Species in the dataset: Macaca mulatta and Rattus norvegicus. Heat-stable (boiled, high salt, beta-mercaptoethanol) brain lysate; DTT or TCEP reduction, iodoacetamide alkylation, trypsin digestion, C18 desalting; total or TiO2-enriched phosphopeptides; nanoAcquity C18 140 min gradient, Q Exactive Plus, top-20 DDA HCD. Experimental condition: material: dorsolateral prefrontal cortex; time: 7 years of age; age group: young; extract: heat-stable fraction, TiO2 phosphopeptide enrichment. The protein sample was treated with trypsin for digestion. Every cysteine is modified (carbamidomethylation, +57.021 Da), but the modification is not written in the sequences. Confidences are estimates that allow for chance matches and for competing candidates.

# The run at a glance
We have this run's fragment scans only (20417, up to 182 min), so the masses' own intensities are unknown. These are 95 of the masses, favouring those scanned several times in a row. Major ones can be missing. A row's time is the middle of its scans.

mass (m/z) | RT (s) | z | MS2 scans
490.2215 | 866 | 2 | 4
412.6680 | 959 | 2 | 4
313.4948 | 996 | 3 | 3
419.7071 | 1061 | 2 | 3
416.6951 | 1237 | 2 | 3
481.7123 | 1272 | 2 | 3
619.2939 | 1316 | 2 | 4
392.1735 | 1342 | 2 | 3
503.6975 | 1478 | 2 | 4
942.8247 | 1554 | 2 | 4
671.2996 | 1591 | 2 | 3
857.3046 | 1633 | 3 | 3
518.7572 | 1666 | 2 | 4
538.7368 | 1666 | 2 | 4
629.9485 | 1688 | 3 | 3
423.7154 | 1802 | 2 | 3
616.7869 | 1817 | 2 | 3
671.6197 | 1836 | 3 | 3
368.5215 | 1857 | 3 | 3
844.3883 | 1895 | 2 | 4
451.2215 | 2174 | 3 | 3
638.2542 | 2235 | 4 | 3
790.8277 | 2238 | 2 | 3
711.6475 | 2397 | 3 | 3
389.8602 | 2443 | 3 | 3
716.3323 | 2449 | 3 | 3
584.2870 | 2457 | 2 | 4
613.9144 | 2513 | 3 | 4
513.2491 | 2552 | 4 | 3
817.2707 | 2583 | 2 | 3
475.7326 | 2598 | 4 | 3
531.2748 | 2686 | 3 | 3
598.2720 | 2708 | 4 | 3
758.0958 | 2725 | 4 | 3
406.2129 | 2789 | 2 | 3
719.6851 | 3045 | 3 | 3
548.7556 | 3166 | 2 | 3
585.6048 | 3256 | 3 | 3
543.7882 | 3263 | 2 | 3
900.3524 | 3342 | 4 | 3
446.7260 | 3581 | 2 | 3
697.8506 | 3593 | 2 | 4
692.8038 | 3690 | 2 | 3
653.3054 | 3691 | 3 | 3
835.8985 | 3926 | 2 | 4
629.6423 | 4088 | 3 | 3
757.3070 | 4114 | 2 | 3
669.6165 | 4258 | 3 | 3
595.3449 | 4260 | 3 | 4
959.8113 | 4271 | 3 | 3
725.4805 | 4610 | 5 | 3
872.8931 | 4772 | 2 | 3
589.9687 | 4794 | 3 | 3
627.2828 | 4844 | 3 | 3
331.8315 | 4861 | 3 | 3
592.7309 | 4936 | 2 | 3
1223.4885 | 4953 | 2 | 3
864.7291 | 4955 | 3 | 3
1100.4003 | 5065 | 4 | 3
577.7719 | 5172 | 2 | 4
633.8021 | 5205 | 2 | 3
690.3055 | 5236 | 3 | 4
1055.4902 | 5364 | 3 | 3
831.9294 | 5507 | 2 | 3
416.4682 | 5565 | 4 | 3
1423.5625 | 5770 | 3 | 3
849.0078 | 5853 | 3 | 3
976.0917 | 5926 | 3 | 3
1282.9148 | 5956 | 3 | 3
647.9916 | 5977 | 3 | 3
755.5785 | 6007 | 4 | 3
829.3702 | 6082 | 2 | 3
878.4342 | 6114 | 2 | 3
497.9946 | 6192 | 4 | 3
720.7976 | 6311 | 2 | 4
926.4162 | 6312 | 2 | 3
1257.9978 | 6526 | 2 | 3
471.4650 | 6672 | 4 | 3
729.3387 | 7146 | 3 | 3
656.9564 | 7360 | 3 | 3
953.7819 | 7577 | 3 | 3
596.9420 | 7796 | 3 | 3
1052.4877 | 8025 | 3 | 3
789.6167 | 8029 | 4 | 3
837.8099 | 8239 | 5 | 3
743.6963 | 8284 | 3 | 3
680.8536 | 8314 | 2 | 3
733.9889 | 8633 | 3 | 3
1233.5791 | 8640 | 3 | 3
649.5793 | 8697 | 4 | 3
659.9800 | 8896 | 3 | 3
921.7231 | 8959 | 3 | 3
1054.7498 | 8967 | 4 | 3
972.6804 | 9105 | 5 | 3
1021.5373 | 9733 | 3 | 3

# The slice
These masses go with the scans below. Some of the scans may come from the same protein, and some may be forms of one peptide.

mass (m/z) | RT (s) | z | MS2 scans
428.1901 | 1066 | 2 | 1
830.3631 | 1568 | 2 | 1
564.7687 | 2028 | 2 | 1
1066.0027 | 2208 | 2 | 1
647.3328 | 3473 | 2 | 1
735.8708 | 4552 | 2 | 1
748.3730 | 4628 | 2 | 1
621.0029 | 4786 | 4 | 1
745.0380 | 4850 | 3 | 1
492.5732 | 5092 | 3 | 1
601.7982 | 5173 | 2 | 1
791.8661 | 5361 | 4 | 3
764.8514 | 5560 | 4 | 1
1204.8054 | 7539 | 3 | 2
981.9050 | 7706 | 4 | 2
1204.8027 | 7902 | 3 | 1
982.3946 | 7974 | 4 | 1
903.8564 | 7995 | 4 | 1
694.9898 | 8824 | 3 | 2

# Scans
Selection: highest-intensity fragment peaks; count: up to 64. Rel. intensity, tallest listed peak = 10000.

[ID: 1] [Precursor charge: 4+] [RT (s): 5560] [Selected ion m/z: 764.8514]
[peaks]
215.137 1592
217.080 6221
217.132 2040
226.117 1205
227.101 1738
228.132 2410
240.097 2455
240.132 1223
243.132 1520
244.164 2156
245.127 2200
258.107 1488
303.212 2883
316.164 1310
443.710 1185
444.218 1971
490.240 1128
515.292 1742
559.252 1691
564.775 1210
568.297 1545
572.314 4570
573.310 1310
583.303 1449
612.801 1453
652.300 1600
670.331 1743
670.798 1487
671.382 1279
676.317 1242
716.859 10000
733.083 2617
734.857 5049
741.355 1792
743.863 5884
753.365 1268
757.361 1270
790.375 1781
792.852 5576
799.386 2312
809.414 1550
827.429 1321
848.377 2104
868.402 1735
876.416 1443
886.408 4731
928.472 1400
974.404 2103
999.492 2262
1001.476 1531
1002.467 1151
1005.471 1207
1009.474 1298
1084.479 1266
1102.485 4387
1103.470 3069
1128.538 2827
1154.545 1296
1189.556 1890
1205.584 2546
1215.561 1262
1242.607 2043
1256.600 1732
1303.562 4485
First choice: SEPVKEESSELEQPFAQDTS(ph)SVGPDRK
Match probability: 0.45
Alternative assignments: SEPVKEESSELEQPFAQDTSS(ph)VGPDRK (confidence 0.45); SEPVKEESSELEQPFAQDT(ph)SSVGPDRK (confidence 0.05)
The site of the modification is ambiguous.
Annotation, assuming the first: b2 at 217.080 | y2 at 303.212 | internal-PFA at 316.164 | b8^2+ at 443.710 | y4 at 515.292 | internal-PFAQD at 559.252 | y5 at 572.314 | internal-PVKEE at 583.303 | y17^3+ at 652.300 | b6 at 670.331 | y12^2+ at 670.798 | y6 at 671.382 | y14-98^2+ at 743.863 | y14^2+ at 792.852 | b7 at 799.386 | y8-98 at 827.429 | y15-17^2+ at 848.377 | b8-18 at 868.402 | b8 at 886.408 | y9-98 at 928.472 | b10-18 at 1084.479 | b10 at 1102.485 | b11 at 1215.561 | y12-98 at 1242.607

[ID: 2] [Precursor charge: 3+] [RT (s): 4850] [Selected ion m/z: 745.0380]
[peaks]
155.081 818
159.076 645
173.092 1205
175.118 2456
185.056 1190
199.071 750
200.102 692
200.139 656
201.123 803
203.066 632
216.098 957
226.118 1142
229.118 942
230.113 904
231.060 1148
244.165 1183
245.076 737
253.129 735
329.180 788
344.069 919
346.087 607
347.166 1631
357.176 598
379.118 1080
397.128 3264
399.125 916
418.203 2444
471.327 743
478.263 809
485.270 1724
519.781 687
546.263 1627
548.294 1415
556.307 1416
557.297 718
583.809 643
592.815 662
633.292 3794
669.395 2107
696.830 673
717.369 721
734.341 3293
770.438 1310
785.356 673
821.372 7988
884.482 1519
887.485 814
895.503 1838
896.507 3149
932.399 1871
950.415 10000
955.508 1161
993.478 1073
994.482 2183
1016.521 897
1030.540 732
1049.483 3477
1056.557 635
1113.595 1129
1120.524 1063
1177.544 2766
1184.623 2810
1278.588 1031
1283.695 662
First choice: KAEGVALTNATGAVESTSQAGDR
Match probability: 0.99
Alternative assignments: none
Annotation: internal-AT-18 at 155.081 | internal-TG at 159.076 | internal-AT at 173.092 | y1 at 175.118 | internal-QA at 200.102 | b2 at 200.139 | internal-VE-28 at 201.123 | internal-TN at 216.098 | internal-VE at 229.118 | internal-ATG at 230.113 | b3 at 329.180 | y3 at 347.166 | internal-AEGV at 357.176 | y4 at 418.203 | b10^2+ at 478.263 | b5 at 485.270 | b11-18^2+ at 519.781 | y5 at 546.263 | b12-18^2+ at 548.294 | b6 at 556.307 | b12^2+ at 557.297 | b13-18^2+ at 583.809 | b13^2+ at 592.815 | y6 at 633.292 | b7 at 669.395 | y7 at 734.341 | b8 at 770.438 | y8 at 821.372 | b9 at 884.482 | y9-18 at 932.399 | y9 at 950.415 | y10 at 1049.483 | b11 at 1056.557 | b12 at 1113.595 | y11 at 1120.524 | y12 at 1177.544 | b13 at 1184.623 | y13 at 1278.588 | b14 at 1283.695

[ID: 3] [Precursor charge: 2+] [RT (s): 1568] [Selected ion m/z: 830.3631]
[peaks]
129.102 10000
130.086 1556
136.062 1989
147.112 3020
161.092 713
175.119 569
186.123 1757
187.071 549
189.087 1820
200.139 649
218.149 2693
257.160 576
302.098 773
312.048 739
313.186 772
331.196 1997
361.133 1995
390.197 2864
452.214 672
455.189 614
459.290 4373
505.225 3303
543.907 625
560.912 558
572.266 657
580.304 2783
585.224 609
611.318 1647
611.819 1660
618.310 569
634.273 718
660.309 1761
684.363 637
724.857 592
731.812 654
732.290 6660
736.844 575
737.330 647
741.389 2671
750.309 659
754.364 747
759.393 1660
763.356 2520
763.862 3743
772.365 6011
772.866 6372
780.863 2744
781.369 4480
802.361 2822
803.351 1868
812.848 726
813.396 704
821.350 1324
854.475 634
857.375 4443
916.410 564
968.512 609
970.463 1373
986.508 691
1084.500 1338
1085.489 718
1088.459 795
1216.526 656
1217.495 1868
First choice: STGDSQNLGSSS(ph)PSKK
Match probability: 0.70
Alternative assignments: STGDSQNLGSS(ph)SPSKK (confidence 0.10); STGDSQNLGS(ph)SSPSKK (confidence 0.10)
The site of the modification is ambiguous.
Annotation, assuming the first: y1-18 at 129.102 | y1-17 at 130.086 | y1 at 147.112 | a2 at 161.092 | b2 at 189.087 | internal-PSK at 313.186 | b4 at 361.133 | y4 at 459.290 | y8-98 at 759.393 | parent-98^2+ at 781.369 | b8 at 803.351 | parent-18^2+ at 821.350 | y8 at 857.375 | y9 at 970.463 | y10 at 1084.500

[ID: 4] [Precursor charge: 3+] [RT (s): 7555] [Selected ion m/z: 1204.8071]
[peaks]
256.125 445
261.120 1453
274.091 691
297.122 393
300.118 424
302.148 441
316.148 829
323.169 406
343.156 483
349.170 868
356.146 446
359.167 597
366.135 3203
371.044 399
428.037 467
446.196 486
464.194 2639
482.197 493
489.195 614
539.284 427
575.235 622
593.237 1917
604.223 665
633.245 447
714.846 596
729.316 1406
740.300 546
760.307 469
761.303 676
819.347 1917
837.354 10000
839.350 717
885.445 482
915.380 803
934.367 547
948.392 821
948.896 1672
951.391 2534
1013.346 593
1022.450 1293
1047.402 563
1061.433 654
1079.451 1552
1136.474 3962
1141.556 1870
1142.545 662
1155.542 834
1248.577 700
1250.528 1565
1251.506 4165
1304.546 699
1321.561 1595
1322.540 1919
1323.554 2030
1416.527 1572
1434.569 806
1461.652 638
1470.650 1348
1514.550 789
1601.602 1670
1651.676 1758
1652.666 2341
First choice: GQPYAT(ph)EWSDDESGNPFGGSEANGGANPFEDDSK
Match probability: 0.50
Alternative assignments: GQPYATEWSDDES(ph)GNPFGGSEANGGANPFEDDSK (confidence 0.20); GQPYATEWS(ph)DDESGNPFGGSEANGGANPFEDDSK (confidence 0.20)
The site of the modification is ambiguous.
Annotation, assuming the first: internal-PY at 261.120 | y5^2+ at 297.122 | internal-PFG at 302.148 | y3 at 349.170 | internal-NPF at 359.167 | b4 at 446.196 | y4 at 464.194 | internal-PFED at 489.195 | y5-18 at 575.235 | y5 at 593.237 | internal-PFEDD at 604.223 | b7-98 at 729.316 | y6 at 740.300 | y15-18^2+ at 760.307 | y7-18 at 819.347 | y7 at 837.354 | b8-98 at 915.380 | y8-17 at 934.367 | y19^2+ at 948.392 | y19^2+ M+1 at 948.896 | y8 at 951.391 | y9 at 1022.450 | y10-18 at 1061.433 | y10 at 1079.451 | y11 at 1136.474 | y12 at 1250.528 | y13-17 at 1304.546 | y13 at 1321.561 | y17 at 1651.676 | y17 M+1 at 1652.666

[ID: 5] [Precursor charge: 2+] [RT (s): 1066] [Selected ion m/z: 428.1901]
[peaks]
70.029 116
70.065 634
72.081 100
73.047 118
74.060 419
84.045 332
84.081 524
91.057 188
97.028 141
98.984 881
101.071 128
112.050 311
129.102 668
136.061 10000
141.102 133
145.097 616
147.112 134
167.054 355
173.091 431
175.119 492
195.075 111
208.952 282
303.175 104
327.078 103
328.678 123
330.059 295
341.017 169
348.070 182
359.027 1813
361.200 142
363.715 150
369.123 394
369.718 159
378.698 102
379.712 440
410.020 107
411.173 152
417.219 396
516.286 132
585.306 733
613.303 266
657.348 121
First choice: TAS(ph)VNQR
Match probability: 0.99
Alternative assignments: none
Annotation: immonium V at 72.081 | a1 at 74.060 | immonium Q-17 at 84.045 | immonium Q at 101.071 | a2 at 145.097 | b2 at 173.091 | y1 at 175.119 | y2 at 303.175 | y6-98^2+ at 328.678 | y3 at 417.219 | y4 at 516.286 | y5-98 at 585.306

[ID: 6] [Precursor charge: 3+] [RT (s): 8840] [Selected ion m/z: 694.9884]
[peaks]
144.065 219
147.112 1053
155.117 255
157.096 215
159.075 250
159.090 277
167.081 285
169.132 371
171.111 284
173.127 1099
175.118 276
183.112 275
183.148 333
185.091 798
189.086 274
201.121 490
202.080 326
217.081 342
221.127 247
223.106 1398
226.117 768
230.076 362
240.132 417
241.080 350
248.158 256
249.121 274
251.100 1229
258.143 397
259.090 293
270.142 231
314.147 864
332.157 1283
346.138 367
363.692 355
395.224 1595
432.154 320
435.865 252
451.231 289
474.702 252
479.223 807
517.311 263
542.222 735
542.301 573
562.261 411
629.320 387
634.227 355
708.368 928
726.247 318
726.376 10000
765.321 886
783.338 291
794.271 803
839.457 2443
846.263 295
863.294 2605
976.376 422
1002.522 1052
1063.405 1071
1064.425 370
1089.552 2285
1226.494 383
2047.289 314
First choice: NDSRS(ph)PGSISYLPSFFTK
Match probability: 0.80
Alternative assignments: NDS(ph)RSPGSISYLPSFFTK (confidence 0.15)
The site of the modification is ambiguous.
Annotation, assuming the first: y1 at 147.112 | internal-PS-28 at 157.096 | internal-PS-18 at 167.081 | internal-SI-28 at 173.127 | internal-SI-18 at 183.112 | internal-PS at 185.091 | internal-SI at 201.121 | a2 at 202.080 | internal-FT-28 at 221.127 | internal-SY-28 at 223.106 | b2 at 230.076 | internal-GSI-18 at 240.132 | y2 at 248.158 | internal-FT at 249.121 | internal-SY at 251.100 | internal-GSI at 258.143 | internal-PSF-18 at 314.147 | internal-PSF at 332.157 | y6^2+ at 363.692 | y3 at 395.224 | b8-18^2+ at 432.154 | internal-PSFF at 479.223 | b5-98 at 542.222 | y5 at 629.320 | y6-18 at 708.368 | y6 at 726.376 | b8-98 at 783.338 | b7 at 794.271 | y7 at 839.457 | b8-18 at 863.294 | b9-18 at 976.376 | y8 at 1002.522 | b10-18 at 1063.405 | y9 at 1089.552

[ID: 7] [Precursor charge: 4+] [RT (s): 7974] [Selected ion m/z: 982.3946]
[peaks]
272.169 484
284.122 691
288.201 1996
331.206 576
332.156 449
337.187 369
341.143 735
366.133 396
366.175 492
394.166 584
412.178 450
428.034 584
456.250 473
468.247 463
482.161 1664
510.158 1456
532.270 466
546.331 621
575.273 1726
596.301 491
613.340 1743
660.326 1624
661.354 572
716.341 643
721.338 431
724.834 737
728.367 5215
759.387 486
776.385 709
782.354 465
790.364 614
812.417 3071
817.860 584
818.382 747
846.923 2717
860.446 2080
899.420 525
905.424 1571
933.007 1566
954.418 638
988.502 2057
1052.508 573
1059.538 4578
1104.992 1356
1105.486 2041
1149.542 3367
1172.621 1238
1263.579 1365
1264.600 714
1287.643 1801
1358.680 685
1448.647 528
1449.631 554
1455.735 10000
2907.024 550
First choice: GQPY(ph)ATEWSDDESGNPFGGSEAN(deam)GGANPFEDDSKGVR with an M+1 precursor
Match probability: 0.90
Alternative assignments: none
Annotation: y3 at 331.206 | y5 at 546.331 | y10^2+ at 575.273 | y6 at 661.354 | y14-17^2+ at 716.341 | y14^2+ at 724.834 | y7 at 776.385 | y15^2+ at 782.354 | y16^2+ at 817.860 | y8 at 905.424 | y19^2+ at 954.418 | y9 at 1052.508 | y22^2+ at 1104.992 | y22^2+ M+1 at 1105.486 | y10 at 1149.542 | y11 at 1263.579 | y14 at 1448.647

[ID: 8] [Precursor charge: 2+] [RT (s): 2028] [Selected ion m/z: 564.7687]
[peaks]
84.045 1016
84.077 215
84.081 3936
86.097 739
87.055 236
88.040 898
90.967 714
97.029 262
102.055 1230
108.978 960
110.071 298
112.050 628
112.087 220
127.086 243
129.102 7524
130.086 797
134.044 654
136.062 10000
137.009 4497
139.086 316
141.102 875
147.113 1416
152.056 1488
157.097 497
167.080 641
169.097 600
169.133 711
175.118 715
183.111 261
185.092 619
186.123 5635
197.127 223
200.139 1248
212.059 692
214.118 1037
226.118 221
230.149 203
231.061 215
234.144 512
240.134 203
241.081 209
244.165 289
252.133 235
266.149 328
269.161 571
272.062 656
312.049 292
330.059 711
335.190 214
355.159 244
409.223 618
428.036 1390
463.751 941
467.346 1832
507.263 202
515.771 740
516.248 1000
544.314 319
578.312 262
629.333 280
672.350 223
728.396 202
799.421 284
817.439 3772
First choice: NVGS(ph)LDKTSK
Match probability: 0.99
Alternative assignments: none
Annotation: immonium K-17 at 84.081 | immonium L/I at 86.097 | a1 at 87.055 | immonium D at 88.040 | y1-18 at 129.102 | y1-17 at 130.086 | y1 at 147.113 | a2 at 186.123 | b2 at 214.118 | y2 at 234.144 | y3 at 335.190 | y8-98^2+ at 409.223 | y5 at 578.312 | y8-98 at 817.439

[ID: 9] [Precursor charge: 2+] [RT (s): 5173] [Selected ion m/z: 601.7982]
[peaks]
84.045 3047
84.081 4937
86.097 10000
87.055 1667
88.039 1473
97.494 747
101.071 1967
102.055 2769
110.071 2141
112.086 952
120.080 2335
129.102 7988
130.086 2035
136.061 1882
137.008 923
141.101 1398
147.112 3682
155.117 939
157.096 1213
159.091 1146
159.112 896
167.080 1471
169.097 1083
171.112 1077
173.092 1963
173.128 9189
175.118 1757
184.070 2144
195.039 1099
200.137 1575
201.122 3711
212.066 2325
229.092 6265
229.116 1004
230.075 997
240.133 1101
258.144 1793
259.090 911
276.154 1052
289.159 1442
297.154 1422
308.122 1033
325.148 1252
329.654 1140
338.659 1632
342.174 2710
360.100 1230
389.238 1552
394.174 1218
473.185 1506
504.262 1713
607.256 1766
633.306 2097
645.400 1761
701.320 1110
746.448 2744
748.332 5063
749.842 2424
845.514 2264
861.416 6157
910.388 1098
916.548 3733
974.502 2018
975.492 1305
First choice: NNLLN(deam)EDLEK
Match probability: 0.99
Alternative assignments: none
Annotation: immonium E-18 at 84.045 | immonium K-17 at 84.081 | immonium L/I at 86.097 | a1 at 87.055 | immonium D at 88.039 | immonium E at 102.055 | y1-18 at 129.102 | y1-17 at 130.086 | y1 at 147.112 | b2-17 at 212.066 | b2 at 229.092 | y2-18 at 258.144 | y2 at 276.154 | b3-17 at 325.148 | b3 at 342.174 | internal-N(deam)ED at 360.100 | y3 at 389.238 | internal-LN(deam)ED at 473.185 | y4 at 504.262 | y5 at 633.306 | y6 at 748.332 | y7 at 861.416 | y8 at 974.502

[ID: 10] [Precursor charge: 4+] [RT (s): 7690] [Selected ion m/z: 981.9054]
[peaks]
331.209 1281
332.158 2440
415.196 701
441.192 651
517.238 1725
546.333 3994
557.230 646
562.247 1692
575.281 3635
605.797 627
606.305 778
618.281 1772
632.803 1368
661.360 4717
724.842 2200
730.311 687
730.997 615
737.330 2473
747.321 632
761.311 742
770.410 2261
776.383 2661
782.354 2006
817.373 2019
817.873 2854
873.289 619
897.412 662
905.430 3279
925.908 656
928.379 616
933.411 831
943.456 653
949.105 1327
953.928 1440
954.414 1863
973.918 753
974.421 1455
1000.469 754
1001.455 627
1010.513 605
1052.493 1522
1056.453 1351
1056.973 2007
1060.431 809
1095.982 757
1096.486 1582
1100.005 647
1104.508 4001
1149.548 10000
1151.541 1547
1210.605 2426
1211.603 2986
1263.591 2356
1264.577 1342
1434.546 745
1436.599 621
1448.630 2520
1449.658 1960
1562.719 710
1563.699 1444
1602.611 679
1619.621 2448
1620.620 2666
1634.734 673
First choice: GQPYATEWSDDES(ph)GNPFGGSEANGGANPFEDDSKGVR
Match probability: 0.55
Alternative assignments: GQPYATEWS(ph)DDESGNPFGGSEANGGANPFEDDSKGVR (confidence 0.35)
The site of the modification is ambiguous.
Annotation, assuming the first: y3 at 331.209 | internal-PYA at 332.158 | b5 at 517.238 | y5 at 546.333 | internal-PYATE at 562.247 | y10^2+ at 575.281 | b6 at 618.281 | y6 at 661.360 | y14^2+ at 724.842 | b7-17 at 730.311 | b7 at 747.321 | y7 at 776.383 | y16^2+ at 817.373 | y16^2+ M+1 at 817.873 | y8 at 905.430 | b8 at 933.411 | y19^2+ at 953.928 | y20-17^2+ at 973.918 | y20-17^2+ M+1 at 974.421 | y9 at 1052.493 | y22-17^2+ at 1095.982 | y22-17^2+ M+1 at 1096.486 | y22^2+ at 1104.508 | y10 at 1149.548 | y11 at 1263.591 | y15 at 1562.719 | b15-98 at 1619.621 | b15-98 M+1 at 1620.620

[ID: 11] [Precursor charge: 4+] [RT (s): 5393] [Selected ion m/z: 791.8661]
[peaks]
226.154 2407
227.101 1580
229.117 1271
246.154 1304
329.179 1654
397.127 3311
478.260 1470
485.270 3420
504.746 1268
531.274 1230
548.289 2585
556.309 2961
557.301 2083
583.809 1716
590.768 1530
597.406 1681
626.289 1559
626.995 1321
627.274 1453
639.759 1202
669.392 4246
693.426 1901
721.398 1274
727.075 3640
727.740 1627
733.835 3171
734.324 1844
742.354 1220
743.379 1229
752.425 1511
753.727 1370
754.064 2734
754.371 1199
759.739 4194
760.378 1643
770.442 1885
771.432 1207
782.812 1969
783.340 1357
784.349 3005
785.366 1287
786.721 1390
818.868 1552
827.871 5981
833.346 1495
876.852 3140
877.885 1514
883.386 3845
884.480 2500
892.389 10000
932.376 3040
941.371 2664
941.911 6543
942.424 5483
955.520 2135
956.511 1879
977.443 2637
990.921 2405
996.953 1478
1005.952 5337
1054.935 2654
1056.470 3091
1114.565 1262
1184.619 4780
Compared with scan 2, the neutral mass is about 931.34 Da heavier. The peaks in common include that scan's b5, b6, b7, b8, b9, b10^2+, b12^2+ and b13.
First choice: KAEGVALTNATGAVESTSQAGDRGS(ph)VSSYDR
Match probability: 0.80
Alternative assignments: KAEGVALTNATGAVESTSQAGDRGSVS(ph)SYDR (confidence 0.10); KAEGVALTNATGAVESTSQAGDRGSVSS(ph)YDR (confidence 0.05)
The site of the modification is ambiguous.
Annotation, assuming the first: internal-VE at 229.117 | b3 at 329.179 | b10^2+ at 478.260 | b5 at 485.270 | y9-98^2+ at 504.746 | b12-18^2+ at 548.289 | b6 at 556.309 | b12^2+ at 557.301 | b13-18^2+ at 583.809 | y11-98^2+ at 590.768 | y12-98^2+ at 626.289 | y5 at 627.274 | y11^2+ at 639.759 | b7 at 669.392 | y14-98^2+ at 733.835 | b8-18 at 752.425 | b8 at 770.442 | y14^2+ at 782.812 | y15-98^2+ at 784.349 | y16-98^2+ at 827.871 | y15^2+ at 833.346 | y16^2+ at 876.852 | b9 at 884.480 | y17-98^2+ at 892.389 | y17-18^2+ at 932.376 | y17^2+ at 941.371 | y18-98^2+ at 941.911 | b10 at 955.520 | y19-98^2+ at 977.443 | y18^2+ at 990.921 | y20-98^2+ at 1005.952 | y20^2+ at 1054.935 | y21-98^2+ at 1056.470 | b13 at 1184.619

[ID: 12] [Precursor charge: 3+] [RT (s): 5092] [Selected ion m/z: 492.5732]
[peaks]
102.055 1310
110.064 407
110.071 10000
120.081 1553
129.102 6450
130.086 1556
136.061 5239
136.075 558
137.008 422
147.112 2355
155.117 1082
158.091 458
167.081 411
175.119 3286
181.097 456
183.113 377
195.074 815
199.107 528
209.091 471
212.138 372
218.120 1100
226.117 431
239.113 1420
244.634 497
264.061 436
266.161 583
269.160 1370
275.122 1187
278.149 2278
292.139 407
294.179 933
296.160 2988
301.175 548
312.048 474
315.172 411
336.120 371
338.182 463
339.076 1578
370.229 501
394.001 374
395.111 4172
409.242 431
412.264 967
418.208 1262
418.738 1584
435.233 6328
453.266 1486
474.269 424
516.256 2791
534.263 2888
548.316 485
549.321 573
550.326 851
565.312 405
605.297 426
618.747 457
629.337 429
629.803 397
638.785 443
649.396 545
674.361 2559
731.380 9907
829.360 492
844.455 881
First choice: HTPPTIGGS(ph)LPYR
Match probability: 0.99
Alternative assignments: none
Annotation: immonium H at 110.071 | immonium Y at 136.075 | y1-17 at 158.091 | y1 at 175.119 | internal-TP-18 at 181.097 | internal-TP at 199.107 | y3^2+ at 218.120 | b2 at 239.113 | internal-TPP-18 at 278.149 | internal-TPP at 296.160 | b6-18^2+ at 315.172 | y2 at 338.182 | internal-PPTI at 409.242 | y3-17 at 418.208 | y3 at 435.233 | b5-18 at 516.256 | b5 at 534.263 | y4 at 548.316 | b6-18 at 629.337 | y6-98 at 674.361 | y7-98 at 731.380 | y7 at 829.360 | y8-98 at 844.455

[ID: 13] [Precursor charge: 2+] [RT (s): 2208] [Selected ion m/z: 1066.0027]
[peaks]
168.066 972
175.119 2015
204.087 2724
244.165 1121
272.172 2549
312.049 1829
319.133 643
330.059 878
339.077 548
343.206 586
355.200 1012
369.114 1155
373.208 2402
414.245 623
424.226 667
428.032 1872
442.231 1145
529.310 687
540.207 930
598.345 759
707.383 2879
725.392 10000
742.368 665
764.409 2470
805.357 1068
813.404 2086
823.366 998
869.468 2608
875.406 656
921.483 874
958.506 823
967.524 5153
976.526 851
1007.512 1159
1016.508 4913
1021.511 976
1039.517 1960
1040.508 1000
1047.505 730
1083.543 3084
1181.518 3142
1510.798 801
First choice: unidentified

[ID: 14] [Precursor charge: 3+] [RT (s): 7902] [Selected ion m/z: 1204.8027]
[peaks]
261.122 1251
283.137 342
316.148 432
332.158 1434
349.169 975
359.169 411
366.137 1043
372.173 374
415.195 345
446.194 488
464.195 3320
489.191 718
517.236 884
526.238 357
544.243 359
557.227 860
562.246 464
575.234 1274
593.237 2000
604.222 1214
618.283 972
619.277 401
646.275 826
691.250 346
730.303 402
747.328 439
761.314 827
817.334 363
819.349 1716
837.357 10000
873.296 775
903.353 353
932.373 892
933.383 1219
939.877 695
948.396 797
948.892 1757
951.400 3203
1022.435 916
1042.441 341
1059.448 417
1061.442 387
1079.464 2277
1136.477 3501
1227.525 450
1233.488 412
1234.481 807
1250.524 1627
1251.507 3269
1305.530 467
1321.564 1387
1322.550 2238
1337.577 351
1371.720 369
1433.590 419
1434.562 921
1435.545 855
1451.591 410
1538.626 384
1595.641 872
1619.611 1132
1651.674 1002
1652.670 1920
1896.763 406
First choice: GQPYATEWS(ph)DDESGNPFGGSEANGGANPFEDDSK
Match probability: 0.55
Alternative assignments: GQPYATEWSDDES(ph)GNPFGGSEANGGANPFEDDSK (confidence 0.35)
The site of the modification is ambiguous.
Annotation, assuming the first: internal-PY at 261.122 | b3 at 283.137 | internal-PYA at 332.158 | y3 at 349.169 | internal-NPF at 359.169 | y4 at 464.195 | internal-PFED at 489.191 | b5 at 517.236 | internal-PYATE at 562.246 | y5 at 593.237 | internal-PFEDD at 604.222 | b6 at 618.283 | internal-PFEDDS at 691.250 | b7-17 at 730.303 | b7 at 747.328 | y17-18^2+ at 817.334 | y7-18 at 819.349 | y7 at 837.357 | y8-18 at 933.383 | y19-17^2+ at 939.877 | y19^2+ at 948.396 | y19^2+ M+1 at 948.892 | y8 at 951.400 | y9 at 1022.435 | y10-18 at 1061.442 | y10 at 1079.464 | y11 at 1136.477 | y12-17 at 1233.488 | y12 at 1250.524 | y13 at 1321.564 | b15-98 at 1619.611 | y17 at 1651.674 | y17 M+1 at 1652.670

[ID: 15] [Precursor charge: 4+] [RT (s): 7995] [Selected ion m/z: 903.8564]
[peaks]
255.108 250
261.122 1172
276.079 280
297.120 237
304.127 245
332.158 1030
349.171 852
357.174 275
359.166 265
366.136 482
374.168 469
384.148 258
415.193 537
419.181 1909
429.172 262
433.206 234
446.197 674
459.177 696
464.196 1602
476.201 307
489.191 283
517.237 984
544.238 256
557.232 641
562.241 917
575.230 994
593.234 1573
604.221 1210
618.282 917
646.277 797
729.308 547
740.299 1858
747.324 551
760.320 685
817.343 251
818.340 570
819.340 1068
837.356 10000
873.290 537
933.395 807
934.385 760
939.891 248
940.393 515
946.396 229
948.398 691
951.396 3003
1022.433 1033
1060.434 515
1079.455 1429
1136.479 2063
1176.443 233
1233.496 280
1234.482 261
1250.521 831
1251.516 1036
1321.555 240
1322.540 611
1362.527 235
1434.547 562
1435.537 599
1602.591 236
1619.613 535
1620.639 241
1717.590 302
First choice: GQPYATEWSDDES(ph)GNPFGGSEANGGANPFEDDSK
Match probability: 0.60
Alternative assignments: GQPYATEWS(ph)DDESGNPFGGSEANGGANPFEDDSK (confidence 0.35)
The site of the modification is ambiguous.
Annotation, assuming the first: internal-PY at 261.122 | y5^2+ at 297.120 | internal-PYA at 332.158 | y3 at 349.171 | internal-NPF at 359.166 | internal-PFE at 374.168 | y7^2+ at 419.181 | b4-17 at 429.172 | internal-PYAT at 433.206 | b4 at 446.197 | y4 at 464.196 | y8^2+ at 476.201 | internal-PFED at 489.191 | b5 at 517.237 | y5-18 at 575.230 | y5 at 593.234 | internal-PFEDD at 604.221 | b6 at 618.282 | b7-18 at 729.308 | y6 at 740.299 | b7 at 747.324 | y15-18^2+ at 760.320 | y17-18^2+ at 817.343 | y7-18 at 819.340 | y7 at 837.356 | b8 at 933.395 | y19-17^2+ at 939.891 | y19-17^2+ M+1 at 940.393 | y19^2+ at 948.398 | y8 at 951.396 | y9 at 1022.433 | y10 at 1079.455 | y11 at 1136.479 | y12-17 at 1233.496 | y12 at 1250.521 | y12 M+1 at 1251.516 | y13 at 1321.555 | b15-98 at 1619.613 | b15 at 1717.590

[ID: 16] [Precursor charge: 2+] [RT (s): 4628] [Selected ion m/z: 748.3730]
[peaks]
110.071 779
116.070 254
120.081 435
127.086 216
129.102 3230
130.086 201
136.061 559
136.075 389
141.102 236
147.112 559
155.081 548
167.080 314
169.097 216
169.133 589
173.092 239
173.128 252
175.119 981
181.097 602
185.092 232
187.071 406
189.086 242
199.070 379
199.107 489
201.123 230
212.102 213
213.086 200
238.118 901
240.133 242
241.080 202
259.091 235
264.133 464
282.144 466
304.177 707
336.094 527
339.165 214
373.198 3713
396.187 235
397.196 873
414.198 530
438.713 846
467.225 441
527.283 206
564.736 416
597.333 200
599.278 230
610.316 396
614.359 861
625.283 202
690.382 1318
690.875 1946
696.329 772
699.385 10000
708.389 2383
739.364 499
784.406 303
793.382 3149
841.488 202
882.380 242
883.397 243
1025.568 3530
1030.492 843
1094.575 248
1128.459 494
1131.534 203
First choice: RFS(ph)PSQVPIQTR
Match probability: 0.90
Alternative assignments: none
Annotation: immonium F at 120.081 | internal-PS-18 at 167.080 | y1 at 175.119 | internal-PS at 185.092 | b2 at 304.177 | b3-98 at 373.198 | y5-17 at 597.333 | y5 at 614.359 | parent-98^2+ at 699.385 | parent-18^2+ at 739.364 | b7-98 at 784.406 | y7 at 841.488 | b7 at 882.380 | y9 at 1025.568

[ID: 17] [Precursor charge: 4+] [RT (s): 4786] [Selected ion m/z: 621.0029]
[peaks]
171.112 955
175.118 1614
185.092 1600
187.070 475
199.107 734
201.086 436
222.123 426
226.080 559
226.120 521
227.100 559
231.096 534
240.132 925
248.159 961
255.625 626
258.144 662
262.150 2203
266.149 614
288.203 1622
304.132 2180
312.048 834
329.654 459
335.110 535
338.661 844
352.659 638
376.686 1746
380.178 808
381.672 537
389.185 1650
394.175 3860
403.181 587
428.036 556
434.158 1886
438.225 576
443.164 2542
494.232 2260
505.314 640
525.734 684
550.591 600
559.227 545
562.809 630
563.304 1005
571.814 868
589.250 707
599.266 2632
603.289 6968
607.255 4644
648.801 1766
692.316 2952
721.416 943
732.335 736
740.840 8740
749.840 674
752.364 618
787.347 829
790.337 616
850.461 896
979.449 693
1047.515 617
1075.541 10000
First choice: unknown

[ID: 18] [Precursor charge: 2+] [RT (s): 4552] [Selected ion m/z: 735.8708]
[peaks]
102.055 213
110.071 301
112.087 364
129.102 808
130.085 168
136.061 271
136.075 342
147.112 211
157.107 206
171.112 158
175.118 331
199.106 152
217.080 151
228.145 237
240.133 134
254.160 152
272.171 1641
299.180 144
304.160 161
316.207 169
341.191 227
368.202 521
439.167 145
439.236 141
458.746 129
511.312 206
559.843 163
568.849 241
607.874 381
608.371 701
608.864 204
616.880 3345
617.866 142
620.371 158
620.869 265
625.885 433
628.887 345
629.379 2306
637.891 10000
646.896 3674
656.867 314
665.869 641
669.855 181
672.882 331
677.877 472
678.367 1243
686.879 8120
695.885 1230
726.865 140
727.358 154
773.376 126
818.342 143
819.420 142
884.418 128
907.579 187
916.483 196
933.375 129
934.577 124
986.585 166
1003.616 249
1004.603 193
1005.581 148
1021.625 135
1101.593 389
First choice: RAAS(ph)ALLLRS(ph)PR
Match probability: 0.99
Alternative assignments: none
Annotation: immonium R-17 at 112.087 | y1-18 at 157.107 | y1 at 175.118 | b2 at 228.145 | y2-18 at 254.160 | y2 at 272.171 | b3 at 299.180 | y3-98 at 341.191 | b4-98 at 368.202 | y3 at 439.167 | b5-98 at 439.236 | parent-98^2+ at 686.879 | parent-18^2+ at 726.865 | parent-17^2+ at 727.358 | y8-98 at 907.579 | b9-98 at 934.577 | b10-98 at 1101.593

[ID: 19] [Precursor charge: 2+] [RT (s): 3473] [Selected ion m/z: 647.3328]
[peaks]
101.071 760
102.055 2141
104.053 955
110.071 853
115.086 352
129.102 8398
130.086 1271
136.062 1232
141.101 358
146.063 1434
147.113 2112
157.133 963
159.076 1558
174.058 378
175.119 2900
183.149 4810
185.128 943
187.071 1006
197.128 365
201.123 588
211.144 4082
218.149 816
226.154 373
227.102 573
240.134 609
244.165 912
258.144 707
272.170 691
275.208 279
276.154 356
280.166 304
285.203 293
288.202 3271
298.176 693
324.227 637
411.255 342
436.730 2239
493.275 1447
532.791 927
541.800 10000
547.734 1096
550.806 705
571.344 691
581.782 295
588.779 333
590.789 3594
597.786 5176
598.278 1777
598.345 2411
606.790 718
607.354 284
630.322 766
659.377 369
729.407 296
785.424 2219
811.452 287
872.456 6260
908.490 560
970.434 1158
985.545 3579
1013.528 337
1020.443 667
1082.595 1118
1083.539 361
First choice: IPLSGS(ph)NKEIR
Match probability: 0.95
Alternative assignments: none
Annotation: immonium E at 102.055 | y1 at 175.119 | a2 at 183.149 | internal-LS at 201.123 | b2 at 211.144 | internal-KE-18 at 240.134 | internal-KE at 258.144 | internal-PLS-18 at 280.166 | y2 at 288.202 | internal-PLS at 298.176 | b3 at 324.227 | b4 at 411.255 | y8-98^2+ at 436.730 | y9-98^2+ at 493.275 | y10-98^2+ at 541.800 | y10-18^2+ at 581.782 | y10^2+ at 590.789 | parent-98^2+ at 598.345 | y5 at 659.377 | y7-98 at 785.424 | y8-98 at 872.456 | b9-98 at 908.490 | y8 at 970.434 | y9-98 at 985.545 | y10-98 at 1082.595

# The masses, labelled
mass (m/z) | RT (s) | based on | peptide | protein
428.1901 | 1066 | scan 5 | TAS(ph)VNQR | ABI2
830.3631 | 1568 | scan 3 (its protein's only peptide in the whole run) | STGDSQNLGSSS(ph)PSKK (site uncertain) | Growth arrest-specific protein 7 (G7NIR5) (rests on one peptide)
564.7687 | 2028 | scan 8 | NVGS(ph)LDKTSK | ISCU
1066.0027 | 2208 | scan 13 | no label | -
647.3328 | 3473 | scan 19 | IPLSGS(ph)NKEIR | ERMN
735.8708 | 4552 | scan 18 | RAAS(ph)ALLLRS(ph)PR | ISCU
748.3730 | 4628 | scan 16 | RFS(ph)PSQVPIQTR | CAMSAP2
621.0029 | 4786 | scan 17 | no label | -
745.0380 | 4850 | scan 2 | KAEGVALTNATGAVESTSQAGDR | PACSIN1
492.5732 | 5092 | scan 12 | HTPPTIGGS(ph)LPYR | ABI2
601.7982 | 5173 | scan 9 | NNLLN(deam)EDLEK | PACSIN1
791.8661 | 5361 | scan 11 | KAEGVALTNATGAVESTSQAGDRGS(ph)VSSYDR (site uncertain) | PACSIN1
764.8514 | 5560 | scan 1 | SEPVKEESSELEQPFAQDTS(ph)SVGPDRK (site uncertain) | Scaffold attachment factor B1 isoform 2 (H9FY80)
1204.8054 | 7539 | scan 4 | GQPYAT(ph)EWSDDESGNPFGGSEANGGANPFEDDSK (site uncertain) | PACSIN1
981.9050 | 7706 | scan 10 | GQPYATEWSDDES(ph)GNPFGGSEANGGANPFEDDSKGVR (site uncertain) | PACSIN1
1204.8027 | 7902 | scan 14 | GQPYATEWS(ph)DDESGNPFGGSEANGGANPFEDDSK (site uncertain) | PACSIN1
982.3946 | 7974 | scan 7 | GQPY(ph)ATEWSDDESGNPFGGSEAN(deam)GGANPFEDDSKGVR with an M+1 precursor | PACSIN1
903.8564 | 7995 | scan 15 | GQPYATEWSDDES(ph)GNPFGGSEANGGANPFEDDSK (site uncertain) | PACSIN1
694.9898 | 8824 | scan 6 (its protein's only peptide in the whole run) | NDSRS(ph)PGSISYLPSFFTK (site uncertain) | Nuclear receptor corepressor 1 (G7NJ06) (rests on one peptide)

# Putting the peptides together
- Scans 2, 4, 7, 9, 10, 11, 14 and 15: 5 peptides of Protein kinase C and casein kinase substrate in neurons protein 1 (PACSIN1, G7MRS0). These scans cover residues 103-112 and 322-389 of its 444 residues.
- Scans 5 and 12: 2 peptides of Abl interactor 2 (ABI2, F6YV41). These scans cover residues 231-237 and 360-372 of its 549 residues.
- Scans 8 and 18: 2 peptides of Iron-sulfur cluster assembly enzyme ISCU (ISCU, A0A1D5RCM1). These scans cover residues 11-22 and 48-57 of its 167 residues.